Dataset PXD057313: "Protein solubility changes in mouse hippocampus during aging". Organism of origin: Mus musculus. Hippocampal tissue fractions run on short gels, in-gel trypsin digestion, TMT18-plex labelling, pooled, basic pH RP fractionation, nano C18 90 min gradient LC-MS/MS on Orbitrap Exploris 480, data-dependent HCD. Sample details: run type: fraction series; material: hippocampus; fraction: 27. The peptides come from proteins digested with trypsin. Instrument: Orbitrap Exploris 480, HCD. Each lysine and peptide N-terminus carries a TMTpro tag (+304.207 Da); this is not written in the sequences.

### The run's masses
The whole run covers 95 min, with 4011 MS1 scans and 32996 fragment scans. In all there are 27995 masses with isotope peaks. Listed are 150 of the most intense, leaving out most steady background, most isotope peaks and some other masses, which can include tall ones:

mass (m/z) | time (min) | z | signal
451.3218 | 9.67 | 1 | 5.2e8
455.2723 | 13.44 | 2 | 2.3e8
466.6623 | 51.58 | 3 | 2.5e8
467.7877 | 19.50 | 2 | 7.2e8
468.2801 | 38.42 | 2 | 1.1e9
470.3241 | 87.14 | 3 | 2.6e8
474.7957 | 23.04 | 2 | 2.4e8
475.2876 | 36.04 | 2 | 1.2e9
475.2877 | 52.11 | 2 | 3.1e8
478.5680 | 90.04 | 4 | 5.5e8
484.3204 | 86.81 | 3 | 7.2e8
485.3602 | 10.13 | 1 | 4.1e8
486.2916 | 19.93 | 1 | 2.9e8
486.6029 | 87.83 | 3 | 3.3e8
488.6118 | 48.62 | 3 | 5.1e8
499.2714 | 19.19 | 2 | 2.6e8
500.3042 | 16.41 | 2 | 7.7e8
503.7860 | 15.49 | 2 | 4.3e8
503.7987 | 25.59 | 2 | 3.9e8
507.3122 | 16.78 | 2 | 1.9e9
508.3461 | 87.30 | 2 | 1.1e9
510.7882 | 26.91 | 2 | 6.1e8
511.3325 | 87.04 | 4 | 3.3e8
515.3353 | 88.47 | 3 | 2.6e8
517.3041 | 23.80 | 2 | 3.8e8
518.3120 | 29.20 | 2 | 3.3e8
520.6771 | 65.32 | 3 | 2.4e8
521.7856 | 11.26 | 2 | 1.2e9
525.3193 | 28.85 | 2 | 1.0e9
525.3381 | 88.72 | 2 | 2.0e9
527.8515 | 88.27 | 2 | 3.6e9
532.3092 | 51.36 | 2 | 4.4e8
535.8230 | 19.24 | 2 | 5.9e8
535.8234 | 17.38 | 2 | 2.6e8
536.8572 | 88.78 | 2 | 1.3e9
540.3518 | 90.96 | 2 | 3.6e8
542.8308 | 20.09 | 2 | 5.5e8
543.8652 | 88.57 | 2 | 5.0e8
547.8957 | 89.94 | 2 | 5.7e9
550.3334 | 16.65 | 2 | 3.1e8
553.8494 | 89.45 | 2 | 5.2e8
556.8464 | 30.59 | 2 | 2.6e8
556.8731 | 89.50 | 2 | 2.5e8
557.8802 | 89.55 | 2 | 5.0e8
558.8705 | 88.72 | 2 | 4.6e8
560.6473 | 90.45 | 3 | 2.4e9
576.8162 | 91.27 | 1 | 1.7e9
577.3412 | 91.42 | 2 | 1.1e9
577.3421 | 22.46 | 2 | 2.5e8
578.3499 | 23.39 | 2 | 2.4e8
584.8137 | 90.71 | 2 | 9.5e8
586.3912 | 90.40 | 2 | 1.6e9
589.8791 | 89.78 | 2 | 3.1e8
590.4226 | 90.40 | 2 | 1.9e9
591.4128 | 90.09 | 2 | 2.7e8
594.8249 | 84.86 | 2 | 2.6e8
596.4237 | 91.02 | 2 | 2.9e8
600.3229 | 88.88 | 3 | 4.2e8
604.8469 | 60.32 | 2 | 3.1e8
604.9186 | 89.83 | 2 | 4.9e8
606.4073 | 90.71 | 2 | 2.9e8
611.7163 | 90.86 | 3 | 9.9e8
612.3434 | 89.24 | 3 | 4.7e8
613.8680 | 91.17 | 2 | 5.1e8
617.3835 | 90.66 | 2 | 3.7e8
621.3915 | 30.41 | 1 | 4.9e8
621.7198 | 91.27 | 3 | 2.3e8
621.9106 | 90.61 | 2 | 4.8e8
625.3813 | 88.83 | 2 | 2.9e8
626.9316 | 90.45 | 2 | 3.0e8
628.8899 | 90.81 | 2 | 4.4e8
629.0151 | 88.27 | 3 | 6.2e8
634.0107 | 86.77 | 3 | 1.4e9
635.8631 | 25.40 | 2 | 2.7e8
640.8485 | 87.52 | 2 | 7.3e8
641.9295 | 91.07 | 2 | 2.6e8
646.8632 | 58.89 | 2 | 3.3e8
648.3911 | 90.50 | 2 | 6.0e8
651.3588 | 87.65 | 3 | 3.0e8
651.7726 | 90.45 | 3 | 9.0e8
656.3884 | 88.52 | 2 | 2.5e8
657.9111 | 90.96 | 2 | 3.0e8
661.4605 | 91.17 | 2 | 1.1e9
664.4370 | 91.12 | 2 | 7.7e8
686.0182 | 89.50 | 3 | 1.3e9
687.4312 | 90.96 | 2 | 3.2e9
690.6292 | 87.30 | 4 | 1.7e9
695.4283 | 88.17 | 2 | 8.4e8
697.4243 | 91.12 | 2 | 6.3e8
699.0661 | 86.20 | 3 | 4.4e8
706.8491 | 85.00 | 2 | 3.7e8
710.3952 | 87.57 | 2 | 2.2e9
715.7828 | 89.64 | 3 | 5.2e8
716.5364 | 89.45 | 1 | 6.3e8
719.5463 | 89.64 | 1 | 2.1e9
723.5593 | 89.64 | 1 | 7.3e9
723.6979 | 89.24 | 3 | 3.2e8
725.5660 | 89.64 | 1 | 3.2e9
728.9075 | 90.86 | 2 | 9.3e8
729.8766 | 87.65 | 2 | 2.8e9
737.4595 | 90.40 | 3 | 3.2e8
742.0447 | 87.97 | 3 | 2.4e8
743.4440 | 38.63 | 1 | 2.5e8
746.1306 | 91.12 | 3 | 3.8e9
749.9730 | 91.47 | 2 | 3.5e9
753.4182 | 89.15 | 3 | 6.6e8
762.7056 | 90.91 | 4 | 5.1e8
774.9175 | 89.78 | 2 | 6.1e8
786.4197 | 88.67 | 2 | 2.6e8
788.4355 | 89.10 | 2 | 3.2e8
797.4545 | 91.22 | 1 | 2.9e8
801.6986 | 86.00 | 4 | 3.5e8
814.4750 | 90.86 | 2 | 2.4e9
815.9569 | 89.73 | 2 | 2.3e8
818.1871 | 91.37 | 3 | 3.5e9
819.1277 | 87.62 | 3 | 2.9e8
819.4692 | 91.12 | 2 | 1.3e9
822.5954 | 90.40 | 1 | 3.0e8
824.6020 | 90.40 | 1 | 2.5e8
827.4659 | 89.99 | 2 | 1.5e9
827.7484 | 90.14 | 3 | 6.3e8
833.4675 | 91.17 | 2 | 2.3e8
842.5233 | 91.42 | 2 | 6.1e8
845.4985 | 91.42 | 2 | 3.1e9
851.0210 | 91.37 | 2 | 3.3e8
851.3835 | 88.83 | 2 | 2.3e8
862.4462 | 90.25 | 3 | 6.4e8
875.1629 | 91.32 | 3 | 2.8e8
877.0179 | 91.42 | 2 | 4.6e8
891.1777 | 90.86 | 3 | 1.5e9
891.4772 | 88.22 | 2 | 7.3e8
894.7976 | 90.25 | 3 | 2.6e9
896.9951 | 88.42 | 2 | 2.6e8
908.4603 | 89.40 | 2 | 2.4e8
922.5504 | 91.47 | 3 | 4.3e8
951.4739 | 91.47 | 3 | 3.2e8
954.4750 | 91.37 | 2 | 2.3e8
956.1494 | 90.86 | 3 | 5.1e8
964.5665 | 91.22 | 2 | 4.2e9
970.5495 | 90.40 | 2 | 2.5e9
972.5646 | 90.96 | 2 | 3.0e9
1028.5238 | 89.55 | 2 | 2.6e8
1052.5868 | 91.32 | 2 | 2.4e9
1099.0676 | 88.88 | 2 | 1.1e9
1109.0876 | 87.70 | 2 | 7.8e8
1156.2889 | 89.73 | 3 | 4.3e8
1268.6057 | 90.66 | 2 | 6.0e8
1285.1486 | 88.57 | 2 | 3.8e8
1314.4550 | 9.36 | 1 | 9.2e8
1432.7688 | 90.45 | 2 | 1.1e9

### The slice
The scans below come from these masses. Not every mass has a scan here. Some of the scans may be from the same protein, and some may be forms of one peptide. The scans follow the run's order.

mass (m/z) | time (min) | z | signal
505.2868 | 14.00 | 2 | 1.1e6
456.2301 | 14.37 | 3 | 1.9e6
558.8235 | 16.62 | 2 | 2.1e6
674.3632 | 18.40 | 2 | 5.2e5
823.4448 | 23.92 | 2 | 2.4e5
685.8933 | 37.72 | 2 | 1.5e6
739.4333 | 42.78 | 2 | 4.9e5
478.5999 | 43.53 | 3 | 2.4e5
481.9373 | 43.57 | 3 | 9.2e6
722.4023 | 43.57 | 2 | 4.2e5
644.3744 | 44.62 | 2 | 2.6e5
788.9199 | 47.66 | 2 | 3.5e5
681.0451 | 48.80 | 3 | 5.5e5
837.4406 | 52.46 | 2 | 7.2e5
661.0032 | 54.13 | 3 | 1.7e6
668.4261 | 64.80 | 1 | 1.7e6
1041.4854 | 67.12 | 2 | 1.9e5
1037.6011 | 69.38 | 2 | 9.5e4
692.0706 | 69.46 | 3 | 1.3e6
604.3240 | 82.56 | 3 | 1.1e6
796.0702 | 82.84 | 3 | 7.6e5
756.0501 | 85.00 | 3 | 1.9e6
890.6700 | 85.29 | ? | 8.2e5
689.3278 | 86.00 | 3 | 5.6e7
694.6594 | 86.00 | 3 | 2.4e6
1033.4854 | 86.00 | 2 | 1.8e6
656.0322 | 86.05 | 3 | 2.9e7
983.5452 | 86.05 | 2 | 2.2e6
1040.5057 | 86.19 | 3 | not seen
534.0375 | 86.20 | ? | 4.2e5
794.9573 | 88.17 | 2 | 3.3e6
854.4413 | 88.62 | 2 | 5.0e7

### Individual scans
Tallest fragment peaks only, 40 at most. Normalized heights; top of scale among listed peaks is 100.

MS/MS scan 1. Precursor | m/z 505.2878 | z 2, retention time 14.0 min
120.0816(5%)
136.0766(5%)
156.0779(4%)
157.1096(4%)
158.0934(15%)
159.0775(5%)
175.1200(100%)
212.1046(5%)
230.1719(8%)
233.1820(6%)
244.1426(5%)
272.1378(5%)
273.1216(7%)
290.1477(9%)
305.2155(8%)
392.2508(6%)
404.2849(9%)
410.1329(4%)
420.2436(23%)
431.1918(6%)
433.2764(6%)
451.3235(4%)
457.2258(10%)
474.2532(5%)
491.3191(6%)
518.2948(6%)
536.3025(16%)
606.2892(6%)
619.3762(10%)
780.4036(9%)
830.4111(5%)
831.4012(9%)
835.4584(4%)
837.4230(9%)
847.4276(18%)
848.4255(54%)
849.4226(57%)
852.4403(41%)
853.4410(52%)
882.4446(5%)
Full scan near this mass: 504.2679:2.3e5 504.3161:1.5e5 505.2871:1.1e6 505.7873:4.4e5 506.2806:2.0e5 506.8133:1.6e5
What each peak is:
* 175.1200 = y1
* 290.1477 = y2
* 606.2892 = y6
* 404.2849 = b1
* 491.3191 = b2
* 619.3762 = b4
* 835.4584 = b6
* 157.1096 = y1-H2O
* 158.0934 = y1-NH3
* 272.1378 = y2-H2O
* 273.1216 = y2-NH3
* 431.1918 = y4-NH3
* 305.2155 = intact tag
Best candidate: VSAGTDR 0.99
From: Cotranscriptional regulator ARB2A (Arb2a, Q3TNH5)

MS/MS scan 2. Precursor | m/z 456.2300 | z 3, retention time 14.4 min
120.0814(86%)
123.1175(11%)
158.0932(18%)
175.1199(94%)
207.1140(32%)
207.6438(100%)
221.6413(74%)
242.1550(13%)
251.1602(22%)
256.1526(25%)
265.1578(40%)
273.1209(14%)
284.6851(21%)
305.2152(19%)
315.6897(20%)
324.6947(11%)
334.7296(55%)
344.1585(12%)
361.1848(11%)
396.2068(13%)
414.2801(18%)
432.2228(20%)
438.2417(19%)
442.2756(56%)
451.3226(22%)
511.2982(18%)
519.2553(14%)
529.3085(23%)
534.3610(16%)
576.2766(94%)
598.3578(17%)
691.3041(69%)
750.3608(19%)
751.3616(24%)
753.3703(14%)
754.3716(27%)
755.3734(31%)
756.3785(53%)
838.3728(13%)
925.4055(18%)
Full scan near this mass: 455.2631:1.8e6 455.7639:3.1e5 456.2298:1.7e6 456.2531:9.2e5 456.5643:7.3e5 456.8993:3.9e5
What each peak is:
* 175.1199 = y1
* 361.1848 = y3
* 432.2228 = y4
* 519.2553 = y5
* 576.2766 = y6
* 691.3041 = y7
* 838.3728 = y8
* 925.4055 = y9
* 442.2756 = b1
* 221.6413 = b1 2+
* 529.3085 = b2
* 265.1578 = b2 2+
* 396.2068 = b4 2+
* 158.0932 = y1-NH3
* 273.1209 = y2-NH3
* 344.1585 = y3-NH3
* 511.2982 = b2-H2O
* 256.1526 = b2-H2O 2+
* 414.2801 = a1
* 120.0814 = immonium F
* 305.2152 = intact tag
Best candidate: HSFDGSAADR 0.99
From: T-box brain protein 1 (Tbr1, Q64336)

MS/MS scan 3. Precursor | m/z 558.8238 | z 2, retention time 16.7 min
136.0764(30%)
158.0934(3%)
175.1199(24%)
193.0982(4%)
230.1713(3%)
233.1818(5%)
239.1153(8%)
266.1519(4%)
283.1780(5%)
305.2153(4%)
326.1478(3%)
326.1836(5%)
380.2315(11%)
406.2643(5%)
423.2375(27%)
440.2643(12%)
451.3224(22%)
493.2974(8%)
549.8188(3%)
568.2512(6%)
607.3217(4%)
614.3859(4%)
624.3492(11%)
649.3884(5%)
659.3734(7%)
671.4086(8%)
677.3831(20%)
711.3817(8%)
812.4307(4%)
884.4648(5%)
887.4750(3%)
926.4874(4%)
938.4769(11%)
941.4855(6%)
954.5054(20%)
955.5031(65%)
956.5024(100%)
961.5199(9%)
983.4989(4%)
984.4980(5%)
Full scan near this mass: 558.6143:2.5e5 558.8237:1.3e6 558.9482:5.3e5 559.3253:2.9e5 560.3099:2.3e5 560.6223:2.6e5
What each peak is:
* 175.1199 = y1
* 440.2643 = y4
* 624.3492 = y6
* 711.3817 = y7
* 406.2643 = b1
* 493.2974 = b2
* 677.3831 = b4
* 158.0934 = y1-NH3
* 326.1836 = y3-NH3
* 423.2375 = y4-NH3
* 607.3217 = y6-NH3
* 659.3734 = b4-H2O
* 649.3884 = a4
* 549.8188 = p-H2O 2+
* 266.1519 = int(PPA)
* 305.2153 = intact tag
Best candidate: TSPSPPAR 0.99
From: Coiled-coil domain-containing protein 177 (Ccdc177, Q3UHB8)

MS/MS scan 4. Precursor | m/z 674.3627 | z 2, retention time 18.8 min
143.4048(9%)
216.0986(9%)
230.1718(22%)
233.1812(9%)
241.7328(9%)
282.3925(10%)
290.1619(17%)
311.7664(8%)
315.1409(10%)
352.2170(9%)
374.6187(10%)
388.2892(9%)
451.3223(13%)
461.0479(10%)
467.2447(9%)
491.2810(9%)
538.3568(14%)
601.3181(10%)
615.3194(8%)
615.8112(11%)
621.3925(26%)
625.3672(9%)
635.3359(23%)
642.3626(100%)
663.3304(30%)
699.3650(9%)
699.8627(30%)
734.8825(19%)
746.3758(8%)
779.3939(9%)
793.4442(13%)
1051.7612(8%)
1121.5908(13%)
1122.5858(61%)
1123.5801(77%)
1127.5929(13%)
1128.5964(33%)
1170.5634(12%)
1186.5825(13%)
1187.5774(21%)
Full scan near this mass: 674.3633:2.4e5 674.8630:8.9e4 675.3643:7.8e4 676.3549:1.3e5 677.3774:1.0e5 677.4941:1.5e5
What each peak is:
* 451.3223 = y1
* 538.3568 = y2
* 491.2810 = b2
* 663.3304 = b4
* 621.3925 = y3-CH4SO
* 635.3359 = a4
* 642.3626 = p-CH4SO 2+
Best candidate: GEGDM[+15.9949]SK 0.90
From: Protein unc-13 homolog A (Unc13a, Q4KUS2)

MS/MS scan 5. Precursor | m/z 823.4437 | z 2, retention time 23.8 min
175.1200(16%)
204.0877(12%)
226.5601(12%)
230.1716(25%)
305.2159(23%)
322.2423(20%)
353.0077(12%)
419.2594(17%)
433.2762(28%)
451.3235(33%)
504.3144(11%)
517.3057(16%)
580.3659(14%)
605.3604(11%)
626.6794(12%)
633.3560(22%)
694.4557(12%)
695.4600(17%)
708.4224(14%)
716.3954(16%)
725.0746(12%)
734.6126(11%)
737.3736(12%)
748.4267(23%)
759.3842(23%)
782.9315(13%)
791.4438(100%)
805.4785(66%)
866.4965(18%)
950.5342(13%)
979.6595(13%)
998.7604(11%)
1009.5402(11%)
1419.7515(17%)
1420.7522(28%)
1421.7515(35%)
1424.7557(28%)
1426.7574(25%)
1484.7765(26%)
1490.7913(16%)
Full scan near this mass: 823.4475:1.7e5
What each peak is:
* 451.3235 = y1
* 580.3659 = y2
* 708.4224 = y3
* 866.4965 = y5
* 433.2762 = b1
* 504.3144 = b2
* 633.3560 = b3
* 716.3954 = b4-CH4SO
* 605.3604 = a3
* 791.4438 = p-CH4SO 2+
* 305.2159 = intact tag
Best candidate: QAEM[+15.9949]GTQEK 0.99
From: La-related protein 6 (Larp6, Q8BN59)

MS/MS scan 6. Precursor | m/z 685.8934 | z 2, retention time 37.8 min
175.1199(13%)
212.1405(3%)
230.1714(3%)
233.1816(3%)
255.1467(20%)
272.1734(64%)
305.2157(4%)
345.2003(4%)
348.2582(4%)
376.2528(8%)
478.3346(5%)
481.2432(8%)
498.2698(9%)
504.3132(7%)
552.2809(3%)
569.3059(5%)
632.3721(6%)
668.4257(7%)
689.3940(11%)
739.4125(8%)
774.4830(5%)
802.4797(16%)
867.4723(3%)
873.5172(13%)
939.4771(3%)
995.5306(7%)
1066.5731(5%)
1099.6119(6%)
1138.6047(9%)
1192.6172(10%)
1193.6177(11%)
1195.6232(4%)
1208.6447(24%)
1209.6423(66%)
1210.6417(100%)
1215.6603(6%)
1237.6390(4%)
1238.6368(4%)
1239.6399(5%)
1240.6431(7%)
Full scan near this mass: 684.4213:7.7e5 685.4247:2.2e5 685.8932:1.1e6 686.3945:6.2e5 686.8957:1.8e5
What each peak is:
* 175.1199 = y1
* 272.1734 = y2
* 498.2698 = y4
* 569.3059 = y5
* 739.4125 = y7
* 867.4723 = y8
* 995.5306 = y9
* 376.2528 = b1
* 504.3132 = b2
* 632.3721 = b3
* 689.3940 = b4
* 802.4797 = b5
* 873.5172 = b6
* 1099.6119 = b8
* 255.1467 = y2-NH3
* 481.2432 = y4-NH3
* 552.2809 = y5-NH3
* 348.2582 = a1
* 774.4830 = a5
* 305.2157 = intact tag
Best candidate: AQQGLAPEPR 0.99
From: NEDD4-binding protein 3 (N4bp3, Q8C7U1)

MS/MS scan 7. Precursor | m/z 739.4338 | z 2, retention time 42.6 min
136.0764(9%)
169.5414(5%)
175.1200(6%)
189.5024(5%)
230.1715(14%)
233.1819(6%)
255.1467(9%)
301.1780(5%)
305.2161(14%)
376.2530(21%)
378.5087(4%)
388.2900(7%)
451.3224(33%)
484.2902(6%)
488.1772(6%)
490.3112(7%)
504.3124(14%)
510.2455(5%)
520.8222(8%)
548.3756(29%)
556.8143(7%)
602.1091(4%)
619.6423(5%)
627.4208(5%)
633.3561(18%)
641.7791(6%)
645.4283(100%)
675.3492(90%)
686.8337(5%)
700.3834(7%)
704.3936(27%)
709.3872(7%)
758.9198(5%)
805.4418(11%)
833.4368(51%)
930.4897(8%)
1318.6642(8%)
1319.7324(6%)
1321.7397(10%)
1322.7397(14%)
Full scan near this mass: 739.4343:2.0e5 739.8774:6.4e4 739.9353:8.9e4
What each peak is:
* 451.3224 = y1
* 548.3756 = y2
* 645.4283 = y3
* 376.2530 = b1
* 504.3124 = b2
* 633.3561 = b3
* 704.3936 = b4
* 833.4368 = b5
* 930.4897 = b6
* 627.4208 = y3-H2O
* 805.4418 = a5
* 305.2161 = intact tag
Best candidate: AQEAEPPK 0.99
From: Protein unc-13 homolog A (Unc13a, Q4KUS2)

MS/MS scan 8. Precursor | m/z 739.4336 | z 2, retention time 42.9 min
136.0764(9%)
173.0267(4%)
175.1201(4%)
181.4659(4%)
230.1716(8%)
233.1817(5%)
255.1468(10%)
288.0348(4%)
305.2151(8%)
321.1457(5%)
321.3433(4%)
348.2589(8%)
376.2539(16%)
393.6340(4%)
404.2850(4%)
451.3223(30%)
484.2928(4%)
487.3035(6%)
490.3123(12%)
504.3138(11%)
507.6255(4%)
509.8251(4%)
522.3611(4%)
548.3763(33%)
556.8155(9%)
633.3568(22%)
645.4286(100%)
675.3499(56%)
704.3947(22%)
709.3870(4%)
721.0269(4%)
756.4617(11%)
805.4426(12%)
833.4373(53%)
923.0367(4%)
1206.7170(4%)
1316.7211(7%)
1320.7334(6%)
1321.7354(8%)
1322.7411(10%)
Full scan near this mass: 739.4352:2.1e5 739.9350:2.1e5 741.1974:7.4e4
Same precursor as scan 7 and at about the same time. Shared peaks include scan 7's b1, b2, b3, b4, b5, y1, y2 and y3.
What each peak is:
* 451.3223 = y1
* 548.3763 = y2
* 645.4286 = y3
* 376.2539 = b1
* 504.3138 = b2
* 633.3568 = b3
* 704.3947 = b4
* 833.4373 = b5
* 756.4617 = y4-H2O
* 348.2589 = a1
* 805.4426 = a5
* 305.2151 = intact tag
Best candidate: AQEAEPPK 0.99
From: Protein unc-13 homolog A (Unc13a, Q4KUS2)

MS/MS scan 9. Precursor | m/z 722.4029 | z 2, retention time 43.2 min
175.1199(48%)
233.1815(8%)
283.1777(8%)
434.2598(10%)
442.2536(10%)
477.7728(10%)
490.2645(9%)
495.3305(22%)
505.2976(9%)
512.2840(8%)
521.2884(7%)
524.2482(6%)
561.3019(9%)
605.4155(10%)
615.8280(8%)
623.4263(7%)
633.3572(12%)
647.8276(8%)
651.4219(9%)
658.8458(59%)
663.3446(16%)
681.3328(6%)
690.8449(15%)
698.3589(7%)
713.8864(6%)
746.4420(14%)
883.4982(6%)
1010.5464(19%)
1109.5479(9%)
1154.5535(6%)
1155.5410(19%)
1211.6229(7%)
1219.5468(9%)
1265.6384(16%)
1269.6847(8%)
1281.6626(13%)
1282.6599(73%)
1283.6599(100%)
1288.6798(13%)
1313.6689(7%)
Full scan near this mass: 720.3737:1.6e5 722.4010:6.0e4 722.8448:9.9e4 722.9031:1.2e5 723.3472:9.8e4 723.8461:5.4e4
What each peak is:
* 175.1199 = y1
* 490.2645 = y4
* 561.3019 = y5
* 698.3589 = y6
* 1010.5464 = y9
* 434.2598 = b1
* 505.2976 = b2
* 633.3572 = b3
* 746.4420 = b4
* 883.4982 = b5
* 442.2536 = b5 2+
* 477.7728 = b6 2+
* 521.2884 = b7 2+
* 1269.6847 = b9
* 681.3328 = y6-NH3
* 512.2840 = b7-H2O 2+
* 713.8864 = p-NH3 2+
Best candidate: EAQLHASLDR 0.99
From: Coiled-coil domain-containing protein 177 (Ccdc177, Q3UHB8)

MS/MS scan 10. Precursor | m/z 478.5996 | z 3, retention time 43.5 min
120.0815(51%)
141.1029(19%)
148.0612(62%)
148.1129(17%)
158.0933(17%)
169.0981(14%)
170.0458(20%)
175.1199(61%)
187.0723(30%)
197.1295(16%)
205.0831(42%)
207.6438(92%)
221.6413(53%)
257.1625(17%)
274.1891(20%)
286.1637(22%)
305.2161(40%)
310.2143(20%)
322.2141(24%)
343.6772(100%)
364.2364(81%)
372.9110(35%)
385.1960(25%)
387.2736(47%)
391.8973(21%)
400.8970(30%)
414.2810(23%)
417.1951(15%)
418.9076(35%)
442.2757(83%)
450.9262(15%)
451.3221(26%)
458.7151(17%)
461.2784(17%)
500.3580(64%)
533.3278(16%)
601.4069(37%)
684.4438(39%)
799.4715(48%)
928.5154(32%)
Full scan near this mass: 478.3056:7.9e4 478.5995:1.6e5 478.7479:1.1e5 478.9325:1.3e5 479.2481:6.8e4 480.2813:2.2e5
What each peak is:
* 175.1199 = y1
* 274.1891 = y2
* 387.2736 = y3
* 500.3580 = y4
* 601.4069 = y5
* 442.2757 = b1
* 221.6413 = b1 2+
* 286.1637 = b2 2+
* 343.6772 = b3 2+
* 417.1951 = b4 2+
* 158.0933 = y1-NH3
* 257.1625 = y2-NH3
* 684.4438 = y6-CH4SO
* 799.4715 = y7-CH4SO
* 928.5154 = y8-CH4SO
* 458.7151 = b5-H2O 2+
* 414.2810 = a1
* 305.2161 = intact tag
Best candidate: HEDM[+15.9949]TLLVR 0.99
From: TGF-beta-activated kinase 1 and MAP3K7-binding protein 1 (Tab1, Q8CF89)

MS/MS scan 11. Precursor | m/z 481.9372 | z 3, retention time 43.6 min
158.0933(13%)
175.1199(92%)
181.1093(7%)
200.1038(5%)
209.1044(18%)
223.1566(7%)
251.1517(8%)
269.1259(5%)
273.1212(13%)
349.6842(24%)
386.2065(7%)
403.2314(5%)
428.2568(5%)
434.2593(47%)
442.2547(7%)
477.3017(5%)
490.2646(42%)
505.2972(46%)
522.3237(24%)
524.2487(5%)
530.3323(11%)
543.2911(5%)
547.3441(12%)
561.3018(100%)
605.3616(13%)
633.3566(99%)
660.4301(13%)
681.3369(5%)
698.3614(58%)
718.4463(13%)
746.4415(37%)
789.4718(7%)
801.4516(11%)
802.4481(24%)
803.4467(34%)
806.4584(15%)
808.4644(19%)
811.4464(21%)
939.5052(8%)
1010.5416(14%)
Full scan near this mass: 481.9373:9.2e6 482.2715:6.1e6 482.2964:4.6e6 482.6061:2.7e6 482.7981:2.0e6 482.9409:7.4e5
The same neutral mass as scan 9, in a different charge state and at about the same time. The peaks in common include that scan's b3, b4, b5 2+, y1, y4, y5, y6 and y9.
What each peak is:
* 175.1199 = y1
* 403.2314 = y3
* 490.2646 = y4
* 561.3018 = y5
* 698.3614 = y6
* 349.6842 = y6 2+
* 811.4464 = y7
* 939.5052 = y8
* 1010.5416 = y9
* 434.2593 = b1
* 505.2972 = b2
* 633.3566 = b3
* 746.4415 = b4
* 442.2547 = b5 2+
* 158.0933 = y1-NH3
* 273.1212 = y2-NH3
* 386.2065 = y3-NH3
* 543.2911 = y5-H2O
* 681.3369 = y6-NH3
* 477.3017 = a2
* 605.3616 = a3
* 718.4463 = a4
* 181.1093 = int(HA-CO)
* 200.1038 = int(AQ)
* 209.1044 = int(HA)
* 223.1566 = int(LH-CO)
* 251.1517 = int(LH)
Best candidate: EAQLHASLDR 0.99
From: Coiled-coil domain-containing protein 177 (Ccdc177, Q3UHB8)

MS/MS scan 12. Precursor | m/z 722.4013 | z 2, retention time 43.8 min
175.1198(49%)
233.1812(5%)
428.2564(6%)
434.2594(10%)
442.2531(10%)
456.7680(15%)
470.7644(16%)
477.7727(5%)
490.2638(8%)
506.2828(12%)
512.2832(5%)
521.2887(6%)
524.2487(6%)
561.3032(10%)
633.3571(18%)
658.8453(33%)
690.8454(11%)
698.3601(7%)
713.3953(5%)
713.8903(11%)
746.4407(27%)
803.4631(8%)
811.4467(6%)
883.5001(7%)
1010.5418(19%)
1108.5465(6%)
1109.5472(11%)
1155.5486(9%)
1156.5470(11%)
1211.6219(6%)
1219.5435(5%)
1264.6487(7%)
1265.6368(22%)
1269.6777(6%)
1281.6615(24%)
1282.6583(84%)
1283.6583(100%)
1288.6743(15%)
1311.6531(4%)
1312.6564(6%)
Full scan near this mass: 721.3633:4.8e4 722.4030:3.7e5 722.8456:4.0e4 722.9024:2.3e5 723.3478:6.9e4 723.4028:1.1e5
The same neutral mass as scan 11, in a different charge state and at about the same time. Recurring here: scan 11's b4, b5 2+, y1, y4, y5, y6, y7 and y9.
What each peak is:
* 175.1198 = y1
* 490.2638 = y4
* 561.3032 = y5
* 698.3601 = y6
* 811.4467 = y7
* 1010.5418 = y9
* 434.2594 = b1
* 633.3571 = b3
* 746.4407 = b4
* 883.5001 = b5
* 442.2531 = b5 2+
* 477.7727 = b6 2+
* 521.2887 = b7 2+
* 1269.6777 = b9
* 512.2832 = b7-H2O 2+
* 713.3953 = p-H2O 2+
* 713.8903 = p-NH3 2+
Best candidate: EAQLHASLDR 0.99
From: Coiled-coil domain-containing protein 177 (Ccdc177, Q3UHB8)

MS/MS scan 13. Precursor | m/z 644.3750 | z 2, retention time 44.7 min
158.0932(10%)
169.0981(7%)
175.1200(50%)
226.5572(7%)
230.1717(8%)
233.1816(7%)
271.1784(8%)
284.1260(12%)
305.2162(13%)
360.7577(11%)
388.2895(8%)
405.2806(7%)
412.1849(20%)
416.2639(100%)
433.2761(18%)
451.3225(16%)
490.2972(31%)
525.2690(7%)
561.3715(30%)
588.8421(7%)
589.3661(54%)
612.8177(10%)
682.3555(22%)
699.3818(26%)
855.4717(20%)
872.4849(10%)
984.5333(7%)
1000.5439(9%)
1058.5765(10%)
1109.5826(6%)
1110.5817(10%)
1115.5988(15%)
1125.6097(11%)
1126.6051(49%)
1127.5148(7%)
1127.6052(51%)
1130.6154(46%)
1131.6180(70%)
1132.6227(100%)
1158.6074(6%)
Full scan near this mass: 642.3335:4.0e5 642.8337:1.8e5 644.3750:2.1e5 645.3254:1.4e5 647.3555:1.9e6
What each peak is:
* 175.1200 = y1
* 416.2639 = y3
* 699.3818 = y6
* 855.4717 = y8
* 433.2761 = b1
* 490.2972 = b2
* 589.3661 = b3
* 872.4849 = b6
* 1000.5439 = b7
* 158.0932 = y1-NH3
* 271.1784 = y2-NH3
* 682.3555 = y6-NH3
* 405.2806 = a1
* 561.3715 = a3
* 169.0981 = int(PA)
* 284.1260 = int(PAD)
* 412.1849 = int(PADQ)
* 525.2690 = int(PADQL)
* 305.2162 = intact tag
Best candidate: QGVPADQLR 0.98
From: E3 ubiquitin-protein ligase parkin (Prkn, Q9WVS6)

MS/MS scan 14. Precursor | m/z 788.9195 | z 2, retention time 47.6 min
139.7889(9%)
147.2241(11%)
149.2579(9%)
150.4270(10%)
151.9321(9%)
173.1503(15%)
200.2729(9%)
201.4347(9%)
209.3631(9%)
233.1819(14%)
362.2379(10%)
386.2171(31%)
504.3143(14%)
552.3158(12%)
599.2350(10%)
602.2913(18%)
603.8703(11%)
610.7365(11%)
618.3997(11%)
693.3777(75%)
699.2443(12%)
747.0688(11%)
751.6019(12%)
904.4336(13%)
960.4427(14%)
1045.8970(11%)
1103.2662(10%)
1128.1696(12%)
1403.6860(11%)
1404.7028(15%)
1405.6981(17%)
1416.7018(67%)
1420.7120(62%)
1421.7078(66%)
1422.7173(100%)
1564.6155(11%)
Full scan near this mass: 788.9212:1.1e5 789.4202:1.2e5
What each peak is:
* 386.2171 = y4
* 602.2913 = y6
* 960.4427 = y10
* 362.2379 = b1
* 504.3143 = b3
Best candidate: GAALGATESEGPGR 0.90
From: Potassium/sodium hyperpolarization-activated cyclic nucleotide-gated channel 4 (Hcn4, O70507)

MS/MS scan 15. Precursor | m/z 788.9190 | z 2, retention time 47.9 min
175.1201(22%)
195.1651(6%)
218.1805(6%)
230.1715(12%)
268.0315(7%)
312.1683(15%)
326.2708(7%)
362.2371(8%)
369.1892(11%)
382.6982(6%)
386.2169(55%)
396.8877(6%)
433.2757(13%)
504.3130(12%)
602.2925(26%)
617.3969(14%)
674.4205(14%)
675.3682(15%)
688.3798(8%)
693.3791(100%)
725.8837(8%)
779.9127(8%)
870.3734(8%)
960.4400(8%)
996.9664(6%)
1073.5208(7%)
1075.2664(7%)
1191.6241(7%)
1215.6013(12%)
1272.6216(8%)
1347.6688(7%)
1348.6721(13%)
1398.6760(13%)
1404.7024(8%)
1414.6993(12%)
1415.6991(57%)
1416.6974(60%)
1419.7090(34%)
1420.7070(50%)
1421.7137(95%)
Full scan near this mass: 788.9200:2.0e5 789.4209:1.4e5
Same precursor as scan 14 and at about the same time. Shared peaks include scan 14's b1, b3, y4, y6 and y10.
What each peak is:
* 175.1201 = y1
* 386.2169 = y4
* 602.2925 = y6
* 960.4400 = y10
* 1073.5208 = y11
* 1215.6013 = y13
* 362.2371 = b1
* 433.2757 = b2
* 504.3130 = b3
* 617.3969 = b4
* 674.4205 = b5
* 1191.6241 = b10
* 312.1683 = y3-NH3
* 369.1892 = y4-NH3
* 779.9127 = p-H2O 2+
Best candidate: GAALGATESEGPGR 0.99
From: Potassium/sodium hyperpolarization-activated cyclic nucleotide-gated channel 4 (Hcn4, O70507)

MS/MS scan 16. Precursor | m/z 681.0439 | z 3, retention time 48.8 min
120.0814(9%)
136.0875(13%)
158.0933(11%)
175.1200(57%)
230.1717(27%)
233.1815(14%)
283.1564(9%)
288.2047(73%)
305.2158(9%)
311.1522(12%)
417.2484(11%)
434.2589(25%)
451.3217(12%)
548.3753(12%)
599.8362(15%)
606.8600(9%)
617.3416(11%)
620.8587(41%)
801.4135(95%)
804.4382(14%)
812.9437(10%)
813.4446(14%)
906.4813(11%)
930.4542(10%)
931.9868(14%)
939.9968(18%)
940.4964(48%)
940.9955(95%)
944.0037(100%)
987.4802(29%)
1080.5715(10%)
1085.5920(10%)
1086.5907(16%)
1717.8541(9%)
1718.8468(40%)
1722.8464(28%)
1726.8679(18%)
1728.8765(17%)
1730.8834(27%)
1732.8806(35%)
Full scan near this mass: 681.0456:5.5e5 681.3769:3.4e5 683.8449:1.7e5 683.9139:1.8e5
What each peak is:
* 175.1200 = y1
* 288.2047 = y2
* 417.2484 = y3
* 801.4135 = y7
* 930.4542 = y8
* 987.4802 = y9
* 804.4382 = y12 2+
* 434.2589 = b1
* 620.8587 = b6 2+
* 812.9437 = b10 2+
* 158.0933 = y1-NH3
* 305.2158 = intact tag
* 813.4446 = b10 2+ 13C
Best candidate: ETSKGEPGTEEIR 0.99
From: Alpha-taxilin (Txlna, Q6PAM1)

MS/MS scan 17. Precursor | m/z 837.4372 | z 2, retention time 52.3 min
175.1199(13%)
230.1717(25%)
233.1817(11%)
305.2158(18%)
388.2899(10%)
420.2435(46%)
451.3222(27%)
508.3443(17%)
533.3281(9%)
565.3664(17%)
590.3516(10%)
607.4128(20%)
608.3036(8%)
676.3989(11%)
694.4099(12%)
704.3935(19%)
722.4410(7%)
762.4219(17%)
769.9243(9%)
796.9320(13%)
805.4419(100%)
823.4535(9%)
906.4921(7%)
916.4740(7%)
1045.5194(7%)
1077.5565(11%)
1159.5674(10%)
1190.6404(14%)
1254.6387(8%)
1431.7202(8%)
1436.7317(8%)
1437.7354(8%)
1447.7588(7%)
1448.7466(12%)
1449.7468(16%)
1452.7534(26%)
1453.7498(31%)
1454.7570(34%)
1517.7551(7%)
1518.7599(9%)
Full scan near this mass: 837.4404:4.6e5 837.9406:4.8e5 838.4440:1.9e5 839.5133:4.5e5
What each peak is:
* 451.3222 = y1
* 565.3664 = y2
* 694.4099 = y3
* 823.4535 = y4
* 1254.6387 = y8
* 420.2435 = b1
* 533.3281 = b2
* 590.3516 = b3
* 704.3935 = b4
* 676.3989 = y3-H2O
* 805.4419 = y4-H2O
* 906.4921 = y5-CH4SO
* 1077.5565 = y7-CH4SO
* 1190.6404 = y8-CH4SO
* 916.4740 = b6-CH4SO
* 1045.5194 = b7-CH4SO
* 1159.5674 = b8-CH4SO
* 305.2158 = intact tag
Best candidate: DLGNM[+15.9949]EENK 0.90
From: CD166 antigen (Alcam, Q61490)

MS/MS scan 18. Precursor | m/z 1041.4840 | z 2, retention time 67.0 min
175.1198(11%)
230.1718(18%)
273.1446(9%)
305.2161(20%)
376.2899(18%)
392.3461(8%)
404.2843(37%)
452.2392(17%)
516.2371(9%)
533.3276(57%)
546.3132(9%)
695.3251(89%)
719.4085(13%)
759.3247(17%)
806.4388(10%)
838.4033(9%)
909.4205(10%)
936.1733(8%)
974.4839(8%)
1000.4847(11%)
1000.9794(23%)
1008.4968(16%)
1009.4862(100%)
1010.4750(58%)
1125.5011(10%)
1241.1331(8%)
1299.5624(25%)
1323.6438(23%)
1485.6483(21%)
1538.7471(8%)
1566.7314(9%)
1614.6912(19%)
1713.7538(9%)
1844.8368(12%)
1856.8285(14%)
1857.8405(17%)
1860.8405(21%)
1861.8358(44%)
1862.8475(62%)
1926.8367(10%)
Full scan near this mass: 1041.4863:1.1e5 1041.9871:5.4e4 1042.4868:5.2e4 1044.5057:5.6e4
What each peak is:
* 175.1198 = y1
* 516.2371 = y4
* 759.3247 = y6
* 404.2843 = b1
* 533.3276 = b2
* 719.4085 = b3
* 806.4388 = b4
* 1008.4968 = b6
* 1323.6438 = b9
* 1566.7314 = b11
* 452.2392 = y4-CH4SO
* 695.3251 = y6-CH4SO
* 909.4205 = y8-CH4SO
* 1010.4750 = y9-CH4SO
* 1125.5011 = y10-CH4SO
* 1299.5624 = y12-CH4SO
* 1485.6483 = y13-CH4SO
* 1614.6912 = y14-CH4SO
* 376.2899 = a1
* 1009.4862 = p-CH4SO 2+
* 305.2161 = intact tag
Best candidate: VEWSSDTVDNEHM[+15.9949]GR 0.99
From: E3 ubiquitin-protein ligase PPP1R11 (Ppp1r11, Q8K1L5)

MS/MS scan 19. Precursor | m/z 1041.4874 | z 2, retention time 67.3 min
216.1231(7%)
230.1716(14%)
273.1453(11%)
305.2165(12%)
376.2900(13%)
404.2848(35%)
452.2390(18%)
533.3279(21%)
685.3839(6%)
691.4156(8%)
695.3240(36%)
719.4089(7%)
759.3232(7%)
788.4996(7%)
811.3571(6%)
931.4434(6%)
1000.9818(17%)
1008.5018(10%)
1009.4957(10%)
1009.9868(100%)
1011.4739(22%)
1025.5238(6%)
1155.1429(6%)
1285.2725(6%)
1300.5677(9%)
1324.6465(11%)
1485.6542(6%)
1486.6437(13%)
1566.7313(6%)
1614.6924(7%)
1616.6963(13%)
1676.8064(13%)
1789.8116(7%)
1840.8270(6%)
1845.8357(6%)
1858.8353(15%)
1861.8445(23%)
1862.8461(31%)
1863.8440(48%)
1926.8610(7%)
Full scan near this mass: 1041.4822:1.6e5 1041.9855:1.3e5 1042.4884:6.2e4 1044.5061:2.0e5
Same precursor as scan 18 and at about the same time. Shared peaks include that scan's b1, b2, b3, b6, b11 and y6.
What each peak is:
* 759.3232 = y6
* 404.2848 = b1
* 533.3279 = b2
* 719.4089 = b3
* 1008.5018 = b6
* 1566.7313 = b11
* 452.2390 = y4-CH4SO
* 695.3240 = y6-CH4SO
* 1614.6924 = y14-CH4SO
* 376.2900 = a1
* 691.4156 = a3
* 305.2165 = intact tag
Best candidate: VEWSSDTVDNEHM[+15.9949]GR 0.90
From: E3 ubiquitin-protein ligase PPP1R11 (Ppp1r11, Q8K1L5)

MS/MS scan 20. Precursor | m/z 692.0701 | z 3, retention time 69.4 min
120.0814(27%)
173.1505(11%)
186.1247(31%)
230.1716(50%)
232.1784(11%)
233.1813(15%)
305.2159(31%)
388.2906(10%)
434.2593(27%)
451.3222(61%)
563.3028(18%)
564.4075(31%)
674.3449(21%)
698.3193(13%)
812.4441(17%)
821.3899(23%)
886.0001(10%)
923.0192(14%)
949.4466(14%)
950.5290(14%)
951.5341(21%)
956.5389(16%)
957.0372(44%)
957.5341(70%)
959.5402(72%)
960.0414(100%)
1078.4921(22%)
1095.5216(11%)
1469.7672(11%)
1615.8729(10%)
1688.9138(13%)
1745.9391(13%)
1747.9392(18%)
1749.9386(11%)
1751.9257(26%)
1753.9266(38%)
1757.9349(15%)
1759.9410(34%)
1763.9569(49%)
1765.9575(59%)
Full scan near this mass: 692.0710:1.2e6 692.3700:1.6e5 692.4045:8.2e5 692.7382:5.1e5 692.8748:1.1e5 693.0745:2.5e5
What each peak is:
* 451.3222 = y1
* 564.4075 = y2
* 434.2593 = b1
* 563.3028 = b2
* 821.3899 = b4
* 949.4466 = b5
* 1078.4921 = b6
* 812.4441 = b8 2+
* 305.2159 = intact tag
Best candidate: EEEEQEKLK 0.99
From: Caldesmon 1 (Cald1, E9QA15)

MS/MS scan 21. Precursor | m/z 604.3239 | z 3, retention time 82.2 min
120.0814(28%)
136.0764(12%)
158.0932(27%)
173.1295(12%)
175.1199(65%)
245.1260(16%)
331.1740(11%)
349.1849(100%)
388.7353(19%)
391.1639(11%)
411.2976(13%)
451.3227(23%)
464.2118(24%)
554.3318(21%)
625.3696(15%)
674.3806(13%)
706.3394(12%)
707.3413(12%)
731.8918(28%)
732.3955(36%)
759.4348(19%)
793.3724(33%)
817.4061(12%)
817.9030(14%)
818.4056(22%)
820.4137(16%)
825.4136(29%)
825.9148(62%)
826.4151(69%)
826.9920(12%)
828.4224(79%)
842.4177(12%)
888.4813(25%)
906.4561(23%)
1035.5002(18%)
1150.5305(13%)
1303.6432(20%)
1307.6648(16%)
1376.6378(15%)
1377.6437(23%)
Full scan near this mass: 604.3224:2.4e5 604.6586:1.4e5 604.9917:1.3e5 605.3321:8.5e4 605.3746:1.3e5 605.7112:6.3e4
What each peak is:
* 175.1199 = y1
* 349.1849 = y3
* 464.2118 = y4
* 706.3394 = y6
* 793.3724 = y7
* 906.4561 = y8
* 1035.5002 = y9
* 1150.5305 = y10
* 388.7353 = b4 2+
* 674.3806 = b9 2+
* 731.8918 = b10 2+
* 158.0932 = y1-NH3
* 245.1260 = y2-NH3
* 331.1740 = y3-H2O
* 1376.6378 = y12-NH3
* 759.4348 = b4-NH3
* 888.4813 = b5-NH3
* 732.3955 = b10 2+ 13C
* 1377.6437 = y12-NH3 13C
Best candidate: ISRDELSLEDSSR 0.99
From: Stromal interaction molecule 2 (Stim2, P83093)

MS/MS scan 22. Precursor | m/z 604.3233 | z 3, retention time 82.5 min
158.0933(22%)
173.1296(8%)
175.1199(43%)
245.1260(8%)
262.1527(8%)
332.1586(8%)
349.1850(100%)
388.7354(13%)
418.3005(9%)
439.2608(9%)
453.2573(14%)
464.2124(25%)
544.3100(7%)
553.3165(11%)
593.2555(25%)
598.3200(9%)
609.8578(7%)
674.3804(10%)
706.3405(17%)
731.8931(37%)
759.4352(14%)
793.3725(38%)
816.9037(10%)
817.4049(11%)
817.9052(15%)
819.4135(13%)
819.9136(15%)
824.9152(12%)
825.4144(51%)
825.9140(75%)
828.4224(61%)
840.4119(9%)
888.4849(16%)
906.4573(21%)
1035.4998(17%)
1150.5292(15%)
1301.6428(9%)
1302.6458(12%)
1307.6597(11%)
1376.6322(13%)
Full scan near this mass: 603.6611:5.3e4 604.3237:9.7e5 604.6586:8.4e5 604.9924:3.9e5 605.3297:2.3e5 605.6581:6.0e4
Same precursor as scan 21 and at about the same time. The peaks in common include scan 21's y1, y3, y4, y6, y7, y8, y9 and y10.
What each peak is:
* 175.1199 = y1
* 262.1527 = y2
* 349.1850 = y3
* 464.2124 = y4
* 593.2555 = y5
* 706.3405 = y6
* 793.3725 = y7
* 906.4573 = y8
* 1035.4998 = y9
* 1150.5292 = y10
* 418.3005 = b1
* 388.7354 = b4 2+
* 453.2573 = b5 2+
* 553.3165 = b7 2+
* 609.8578 = b8 2+
* 674.3804 = b9 2+
* 731.8931 = b10 2+
* 158.0933 = y1-NH3
* 245.1260 = y2-NH3
* 332.1586 = y3-NH3
* 1376.6322 = y12-NH3
* 759.4352 = b4-NH3
* 888.4849 = b5-NH3
* 544.3100 = b7-H2O 2+
* 598.3200 = p-H2O 3+
Best candidate: ISRDELSLEDSSR 0.99
From: Stromal interaction molecule 2 (Stim2, P83093)

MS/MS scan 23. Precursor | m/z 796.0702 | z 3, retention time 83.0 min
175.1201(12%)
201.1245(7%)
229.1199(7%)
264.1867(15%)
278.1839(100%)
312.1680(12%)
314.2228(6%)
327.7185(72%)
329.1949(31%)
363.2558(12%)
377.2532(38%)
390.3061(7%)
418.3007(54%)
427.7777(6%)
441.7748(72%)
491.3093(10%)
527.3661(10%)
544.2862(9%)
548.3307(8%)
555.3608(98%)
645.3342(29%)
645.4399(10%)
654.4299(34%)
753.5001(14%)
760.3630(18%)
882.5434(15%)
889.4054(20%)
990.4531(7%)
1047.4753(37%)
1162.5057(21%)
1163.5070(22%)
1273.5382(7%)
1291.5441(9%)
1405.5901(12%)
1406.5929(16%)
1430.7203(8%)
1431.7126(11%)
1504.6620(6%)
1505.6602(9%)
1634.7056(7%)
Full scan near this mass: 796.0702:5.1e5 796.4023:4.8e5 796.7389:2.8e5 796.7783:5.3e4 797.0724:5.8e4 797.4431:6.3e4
What each peak is:
* 175.1201 = y1
* 329.1949 = y3
* 544.2862 = y5
* 645.3342 = y6
* 760.3630 = y7
* 889.4054 = y8
* 990.4531 = y9
* 1047.4753 = y10
* 1162.5057 = y11
* 1291.5441 = y12
* 1405.5901 = y13
* 1504.6620 = y14
* 418.3007 = b1
* 555.3608 = b2
* 278.1839 = b2 2+
* 654.4299 = b3
* 327.7185 = b3 2+
* 753.5001 = b4
* 377.2532 = b4 2+
* 882.5434 = b5
* 441.7748 = b5 2+
* 491.3093 = b6 2+
* 548.3307 = b7 2+
* 312.1680 = y3-NH3
* 1273.5382 = y12-H2O
* 390.3061 = a1
* 527.3661 = a2
* 201.1245 = int(VE-CO)
* 229.1199 = int(VE)
* 1163.5070 = y11 13C
* 1406.5929 = y13 13C
* 1505.6602 = y14 13C
Best candidate: LHVVEVNEDGTEDTSQPGR 0.99
From: T-box brain protein 1 (Tbr1, Q64336)

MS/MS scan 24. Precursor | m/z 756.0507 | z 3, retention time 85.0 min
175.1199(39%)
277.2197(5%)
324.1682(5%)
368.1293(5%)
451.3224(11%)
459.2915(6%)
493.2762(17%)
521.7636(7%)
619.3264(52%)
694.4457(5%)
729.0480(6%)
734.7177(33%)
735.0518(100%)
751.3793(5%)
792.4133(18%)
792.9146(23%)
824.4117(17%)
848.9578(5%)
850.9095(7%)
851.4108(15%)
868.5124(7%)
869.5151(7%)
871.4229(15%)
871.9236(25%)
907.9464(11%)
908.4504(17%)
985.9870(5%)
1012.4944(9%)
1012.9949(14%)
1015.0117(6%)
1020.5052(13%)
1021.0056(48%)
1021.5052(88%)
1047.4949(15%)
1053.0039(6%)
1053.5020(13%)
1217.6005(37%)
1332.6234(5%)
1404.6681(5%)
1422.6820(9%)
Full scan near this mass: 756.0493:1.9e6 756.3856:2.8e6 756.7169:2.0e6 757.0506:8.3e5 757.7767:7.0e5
What each peak is:
* 175.1199 = y1
* 619.3264 = y5
* 1047.4949 = y10
* 1217.6005 = y12
* 1332.6234 = y13
* 907.9464 = y18 2+
* 824.4117 = b14 2+
* 459.2915 = b2-CH4SO
* 734.7177 = p-CH4SO 3+
* 908.4504 = y18 2+ 13C
Best candidate: M[+15.9949]APSRADGLGGQADLMAER 0.90
From: Synaptic vesicle glycoprotein 2B (Sv2b, Q8BG39)

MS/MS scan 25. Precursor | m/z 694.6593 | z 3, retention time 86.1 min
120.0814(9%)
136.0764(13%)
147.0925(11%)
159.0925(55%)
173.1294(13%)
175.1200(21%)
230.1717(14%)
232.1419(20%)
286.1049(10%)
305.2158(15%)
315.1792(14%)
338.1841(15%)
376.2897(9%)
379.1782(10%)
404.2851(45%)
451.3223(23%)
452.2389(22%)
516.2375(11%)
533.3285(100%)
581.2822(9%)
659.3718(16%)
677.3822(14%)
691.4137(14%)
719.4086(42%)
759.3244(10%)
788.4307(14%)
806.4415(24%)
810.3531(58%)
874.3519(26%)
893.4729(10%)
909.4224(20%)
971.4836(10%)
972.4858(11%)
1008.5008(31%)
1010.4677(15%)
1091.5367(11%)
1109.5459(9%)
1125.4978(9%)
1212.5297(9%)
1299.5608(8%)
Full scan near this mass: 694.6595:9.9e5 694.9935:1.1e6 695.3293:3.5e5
Same neutral mass as scan 18, in a different charge state, but 19 min later. The peaks in common include scan 18's b1, b2, b3, b4, b6, y1, y4 and y6.
What each peak is:
* 175.1200 = y1
* 232.1419 = y2
* 379.1782 = y3
* 516.2375 = y4
* 759.3244 = y6
* 874.3519 = y7
* 404.2851 = b1
* 533.3285 = b2
* 719.4086 = b3
* 806.4415 = b4
* 893.4729 = b5
* 1008.5008 = b6
* 1109.5459 = b7
* 315.1792 = y3-CH4SO
* 452.2389 = y4-CH4SO
* 581.2822 = y5-CH4SO
* 810.3531 = y7-CH4SO
* 909.4224 = y8-CH4SO
* 1010.4677 = y9-CH4SO
* 1125.4978 = y10-CH4SO
* 1212.5297 = y11-CH4SO
* 1299.5608 = y12-CH4SO
* 788.4307 = b4-H2O
* 1091.5367 = b7-H2O
* 376.2897 = a1
* 691.4137 = a3
* 159.0925 = immonium W
* 305.2158 = intact tag
Best candidate: VEWSSDTVDNEHM[+15.9949]GR 0.99
From: E3 ubiquitin-protein ligase PPP1R11 (Ppp1r11, Q8K1L5)

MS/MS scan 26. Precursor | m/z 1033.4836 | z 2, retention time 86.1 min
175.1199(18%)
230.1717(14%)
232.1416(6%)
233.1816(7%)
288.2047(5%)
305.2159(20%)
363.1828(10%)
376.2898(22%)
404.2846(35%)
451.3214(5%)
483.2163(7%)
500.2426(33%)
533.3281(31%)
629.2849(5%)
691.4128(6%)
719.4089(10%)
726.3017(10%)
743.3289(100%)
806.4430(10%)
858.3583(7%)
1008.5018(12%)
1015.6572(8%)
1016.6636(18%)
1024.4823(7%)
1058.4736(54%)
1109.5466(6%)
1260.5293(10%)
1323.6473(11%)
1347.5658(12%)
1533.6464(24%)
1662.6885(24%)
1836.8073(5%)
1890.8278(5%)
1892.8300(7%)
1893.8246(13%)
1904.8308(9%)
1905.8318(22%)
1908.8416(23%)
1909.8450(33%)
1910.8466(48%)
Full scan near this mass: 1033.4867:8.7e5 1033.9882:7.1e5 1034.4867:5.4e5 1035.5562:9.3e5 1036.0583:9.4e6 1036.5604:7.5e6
Against scan 18, this peptide measures about 16.00 Da lighter. Shared peaks include scan 18's b1, b2, b3, b4, b6, b9 and y1. Moved by the same mass: scan 18's y4 to 500.2426, y6 to 743.3289.
What each peak is:
* 175.1199 = y1
* 232.1416 = y2
* 363.1828 = y3
* 500.2426 = y4
* 629.2849 = y5
* 743.3289 = y6
* 858.3583 = y7
* 1058.4736 = y9
* 1260.5293 = y11
* 1347.5658 = y12
* 1533.6464 = y13
* 1662.6885 = y14
* 404.2846 = b1
* 533.3281 = b2
* 719.4089 = b3
* 806.4430 = b4
* 1008.5018 = b6
* 1109.5466 = b7
* 1323.6473 = b9
* 483.2163 = y4-NH3
* 726.3017 = y6-NH3
* 376.2898 = a1
* 691.4128 = a3
* 1024.4823 = p-H2O 2+
* 305.2159 = intact tag
Best candidate: VEWSSDTVDNEHMGR 0.99
From: E3 ubiquitin-protein ligase PPP1R11 (Ppp1r11, Q8K1L5)

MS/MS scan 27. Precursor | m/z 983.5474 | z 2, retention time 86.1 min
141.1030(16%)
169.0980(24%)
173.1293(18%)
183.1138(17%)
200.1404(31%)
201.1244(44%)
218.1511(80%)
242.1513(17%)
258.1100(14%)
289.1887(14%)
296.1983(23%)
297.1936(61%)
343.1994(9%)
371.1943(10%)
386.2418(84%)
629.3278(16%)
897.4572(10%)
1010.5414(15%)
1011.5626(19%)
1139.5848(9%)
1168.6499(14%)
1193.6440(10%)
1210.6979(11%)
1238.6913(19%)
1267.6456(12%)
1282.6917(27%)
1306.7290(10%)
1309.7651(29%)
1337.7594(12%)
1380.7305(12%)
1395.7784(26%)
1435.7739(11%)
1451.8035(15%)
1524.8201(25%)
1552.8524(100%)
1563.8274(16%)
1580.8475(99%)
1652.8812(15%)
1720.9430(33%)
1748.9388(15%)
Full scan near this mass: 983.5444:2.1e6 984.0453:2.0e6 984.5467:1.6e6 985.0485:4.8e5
What each peak is:
* 1011.5626 = y6
* 1282.6917 = y8
* 1395.7784 = y9
* 1524.8201 = y10
Best candidate: HELDRM[+15.9949]AKADR 0.90
From: Disheveled-associated activator of morphogenesis 1 (Daam1, Q8BPM0)

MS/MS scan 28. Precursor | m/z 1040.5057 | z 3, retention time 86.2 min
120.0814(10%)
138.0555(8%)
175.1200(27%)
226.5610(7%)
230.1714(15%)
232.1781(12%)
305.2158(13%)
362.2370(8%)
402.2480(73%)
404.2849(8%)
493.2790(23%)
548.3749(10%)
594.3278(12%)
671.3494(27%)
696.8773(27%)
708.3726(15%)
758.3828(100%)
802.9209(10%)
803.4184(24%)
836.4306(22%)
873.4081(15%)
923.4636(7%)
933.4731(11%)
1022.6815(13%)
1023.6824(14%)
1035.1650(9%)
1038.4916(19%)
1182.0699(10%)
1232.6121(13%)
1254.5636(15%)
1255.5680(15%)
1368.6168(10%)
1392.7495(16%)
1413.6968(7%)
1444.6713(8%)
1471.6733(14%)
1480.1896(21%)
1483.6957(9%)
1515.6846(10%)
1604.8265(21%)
What each peak is:
* 175.1200 = y1
* 402.2480 = y3
* 671.3494 = y6
* 758.3828 = y7
* 873.4081 = y8
* 1392.7495 = y10
* 696.8773 = y10 2+
* 1604.8265 = y12
* 802.9209 = y12 2+
* 933.4731 = y14 2+
* 362.2370 = b1
* 493.2790 = b2
* 594.3278 = b3
* 708.3726 = b4
* 836.4306 = b5
* 923.4636 = b6
* 1038.4916 = b7
* 1254.5636 = b9
* 1368.6168 = b10
* 1515.6846 = b11
* 120.0814 = immonium F
* 305.2158 = intact tag
* 1255.5680 = b9 13C
Best candidate: GMTNQSDTDNFPDSKDSPGDVQR 0.99
From: T-box brain protein 1 (Tbr1, Q64336)

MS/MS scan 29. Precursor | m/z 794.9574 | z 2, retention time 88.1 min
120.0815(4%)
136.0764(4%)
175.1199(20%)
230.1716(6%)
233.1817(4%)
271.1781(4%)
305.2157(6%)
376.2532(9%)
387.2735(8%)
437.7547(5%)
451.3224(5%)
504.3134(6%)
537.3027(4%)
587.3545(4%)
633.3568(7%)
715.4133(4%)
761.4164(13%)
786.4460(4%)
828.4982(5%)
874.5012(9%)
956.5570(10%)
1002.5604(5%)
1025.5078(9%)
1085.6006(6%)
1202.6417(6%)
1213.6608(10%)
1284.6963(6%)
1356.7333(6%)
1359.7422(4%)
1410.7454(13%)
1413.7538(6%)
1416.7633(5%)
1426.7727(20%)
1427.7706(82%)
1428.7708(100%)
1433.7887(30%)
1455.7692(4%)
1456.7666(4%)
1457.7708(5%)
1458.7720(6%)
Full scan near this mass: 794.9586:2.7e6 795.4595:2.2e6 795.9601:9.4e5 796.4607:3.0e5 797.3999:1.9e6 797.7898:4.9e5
What each peak is:
* 175.1199 = y1
* 387.2735 = y3
* 587.3545 = y5
* 715.4133 = y6
* 828.4982 = y7
* 956.5570 = y8
* 1085.6006 = y9
* 1213.6608 = y10
* 376.2532 = b1
* 504.3134 = b2
* 633.3568 = b3
* 761.4164 = b4
* 874.5012 = b5
* 1002.5604 = b6
* 1202.6417 = b8
* 271.1781 = y2-NH3
* 786.4460 = p-NH3 2+
* 305.2157 = intact tag
Best candidate: AQEQLQAEVLR 0.99
From: Janus kinase and microtubule interacting protein 2 (Jakmip2, D3YXK0)

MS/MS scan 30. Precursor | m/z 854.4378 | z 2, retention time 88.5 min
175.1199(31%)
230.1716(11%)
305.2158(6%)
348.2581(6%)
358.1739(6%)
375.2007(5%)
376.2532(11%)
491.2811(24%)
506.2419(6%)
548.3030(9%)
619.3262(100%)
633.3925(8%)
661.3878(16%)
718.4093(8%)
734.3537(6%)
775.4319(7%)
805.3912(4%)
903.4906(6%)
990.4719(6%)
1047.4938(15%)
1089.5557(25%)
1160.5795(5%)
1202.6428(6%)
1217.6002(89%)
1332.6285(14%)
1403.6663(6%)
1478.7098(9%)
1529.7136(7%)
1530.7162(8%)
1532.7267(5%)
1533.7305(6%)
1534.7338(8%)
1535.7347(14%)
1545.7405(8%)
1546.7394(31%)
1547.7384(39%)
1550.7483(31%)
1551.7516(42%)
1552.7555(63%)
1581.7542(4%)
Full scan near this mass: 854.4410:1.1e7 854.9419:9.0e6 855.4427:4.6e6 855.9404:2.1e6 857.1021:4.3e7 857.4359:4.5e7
Against scan 24, this peptide measures about 558.27 Da lighter. Shared peaks include that scan's y1, y5, y10, y12 and y13.
What each peak is:
* 175.1199 = y1
* 375.2007 = y3
* 506.2419 = y4
* 619.3262 = y5
* 734.3537 = y6
* 805.3912 = y7
* 990.4719 = y9
* 1047.4938 = y10
* 1160.5795 = y11
* 1217.6002 = y12
* 1332.6285 = y13
* 376.2532 = b1
* 491.2811 = b2
* 548.3030 = b3
* 661.3878 = b4
* 718.4093 = b5
* 775.4319 = b6
* 903.4906 = b7
* 1089.5557 = b9
* 1202.6428 = b10
* 358.1739 = y3-NH3
* 348.2581 = a1
* 633.3925 = a4
* 305.2158 = intact tag
Best candidate: ADGLGGQADLMAER 0.99
From: Synaptic vesicle glycoprotein 2B (Sv2b, Q8BG39)

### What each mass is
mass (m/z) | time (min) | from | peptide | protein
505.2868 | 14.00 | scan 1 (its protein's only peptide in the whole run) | VSAGTDR | Arb2a (rests on one peptide)
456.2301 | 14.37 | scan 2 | HSFDGSAADR | Tbr1
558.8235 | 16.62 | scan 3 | TSPSPPAR | Ccdc177
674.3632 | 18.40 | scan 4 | GEGDM[+15.9949]SK | Unc13a
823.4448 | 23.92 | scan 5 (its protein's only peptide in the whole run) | QAEM[+15.9949]GTQEK | Larp6 (rests on one peptide)
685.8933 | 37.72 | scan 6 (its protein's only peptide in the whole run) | AQQGLAPEPR | N4bp3 (rests on one peptide)
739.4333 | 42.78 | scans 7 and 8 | AQEAEPPK | Unc13a
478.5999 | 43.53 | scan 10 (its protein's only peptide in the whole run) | HEDM[+15.9949]TLLVR | Tab1 (rests on one peptide)
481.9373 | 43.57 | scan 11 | EAQLHASLDR | Ccdc177
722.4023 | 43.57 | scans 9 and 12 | EAQLHASLDR | Ccdc177
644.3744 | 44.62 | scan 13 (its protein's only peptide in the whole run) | QGVPADQLR | Prkn (rests on one peptide)
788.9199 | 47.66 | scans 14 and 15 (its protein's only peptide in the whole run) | GAALGATESEGPGR | Hcn4 (rests on one peptide)
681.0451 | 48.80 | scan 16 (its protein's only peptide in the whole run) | ETSKGEPGTEEIR | Txlna (rests on one peptide)
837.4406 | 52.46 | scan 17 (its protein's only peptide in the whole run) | DLGNM[+15.9949]EENK | Alcam (rests on one peptide)
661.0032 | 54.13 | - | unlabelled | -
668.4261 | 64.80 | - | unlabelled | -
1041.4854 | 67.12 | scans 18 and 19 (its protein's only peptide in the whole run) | VEWSSDTVDNEHM[+15.9949]GR | Ppp1r11 (rests on one peptide)
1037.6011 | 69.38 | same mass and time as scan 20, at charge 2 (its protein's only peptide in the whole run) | EEEEQEKLK | Cald1 (rests on one peptide)
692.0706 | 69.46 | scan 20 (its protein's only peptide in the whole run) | EEEEQEKLK | Cald1 (rests on one peptide)
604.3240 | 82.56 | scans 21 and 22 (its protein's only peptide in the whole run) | ISRDELSLEDSSR | Stim2 (rests on one peptide)
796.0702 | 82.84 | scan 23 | LHVVEVNEDGTEDTSQPGR | Tbr1
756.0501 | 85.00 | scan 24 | M[+15.9949]APSRADGLGGQADLMAER | Sv2b
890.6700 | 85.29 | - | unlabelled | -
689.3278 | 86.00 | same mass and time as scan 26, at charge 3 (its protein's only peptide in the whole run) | VEWSSDTVDNEHMGR | Ppp1r11 (rests on one peptide)
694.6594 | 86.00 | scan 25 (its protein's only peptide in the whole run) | VEWSSDTVDNEHM[+15.9949]GR | Ppp1r11 (rests on one peptide)
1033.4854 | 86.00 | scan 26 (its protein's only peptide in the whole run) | VEWSSDTVDNEHMGR | Ppp1r11 (rests on one peptide)
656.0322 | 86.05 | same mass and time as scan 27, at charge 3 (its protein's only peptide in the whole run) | HELDRM[+15.9949]AKADR | Daam1 (rests on one peptide)
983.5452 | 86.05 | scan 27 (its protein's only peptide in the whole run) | HELDRM[+15.9949]AKADR | Daam1 (rests on one peptide)
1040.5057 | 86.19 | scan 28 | GMTNQSDTDNFPDSKDSPGDVQR | Tbr1
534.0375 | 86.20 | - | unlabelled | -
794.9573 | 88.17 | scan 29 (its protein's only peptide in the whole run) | AQEQLQAEVLR | Jakmip2 (rests on one peptide)
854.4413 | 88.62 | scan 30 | ADGLGGQADLMAER | Sv2b

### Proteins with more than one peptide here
- Scans 2, 23 and 28: 3 peptides of T-box brain protein 1 (Tbr1, Q64336). These scans cover residues 58-80, 95-104 and 337-355 of its 681 residues.
- Scans 3, 9, 11 and 12: 2 peptides of Coiled-coil domain-containing protein 177 (Ccdc177, Q3UHB8). These scans cover residues 208-215 and 696-705 of its 706 residues.
- Scans 4, 7 and 8: 2 peptides of Protein unc-13 homolog A (Unc13a, Q4KUS2). These scans cover residues 426-433 and 476-482 of its 1712 residues.
- Scans 24 and 30: 2 peptides of Synaptic vesicle glycoprotein 2B (Sv2b, Q8BG39). These scans cover residues 66-84 of its 683 residues.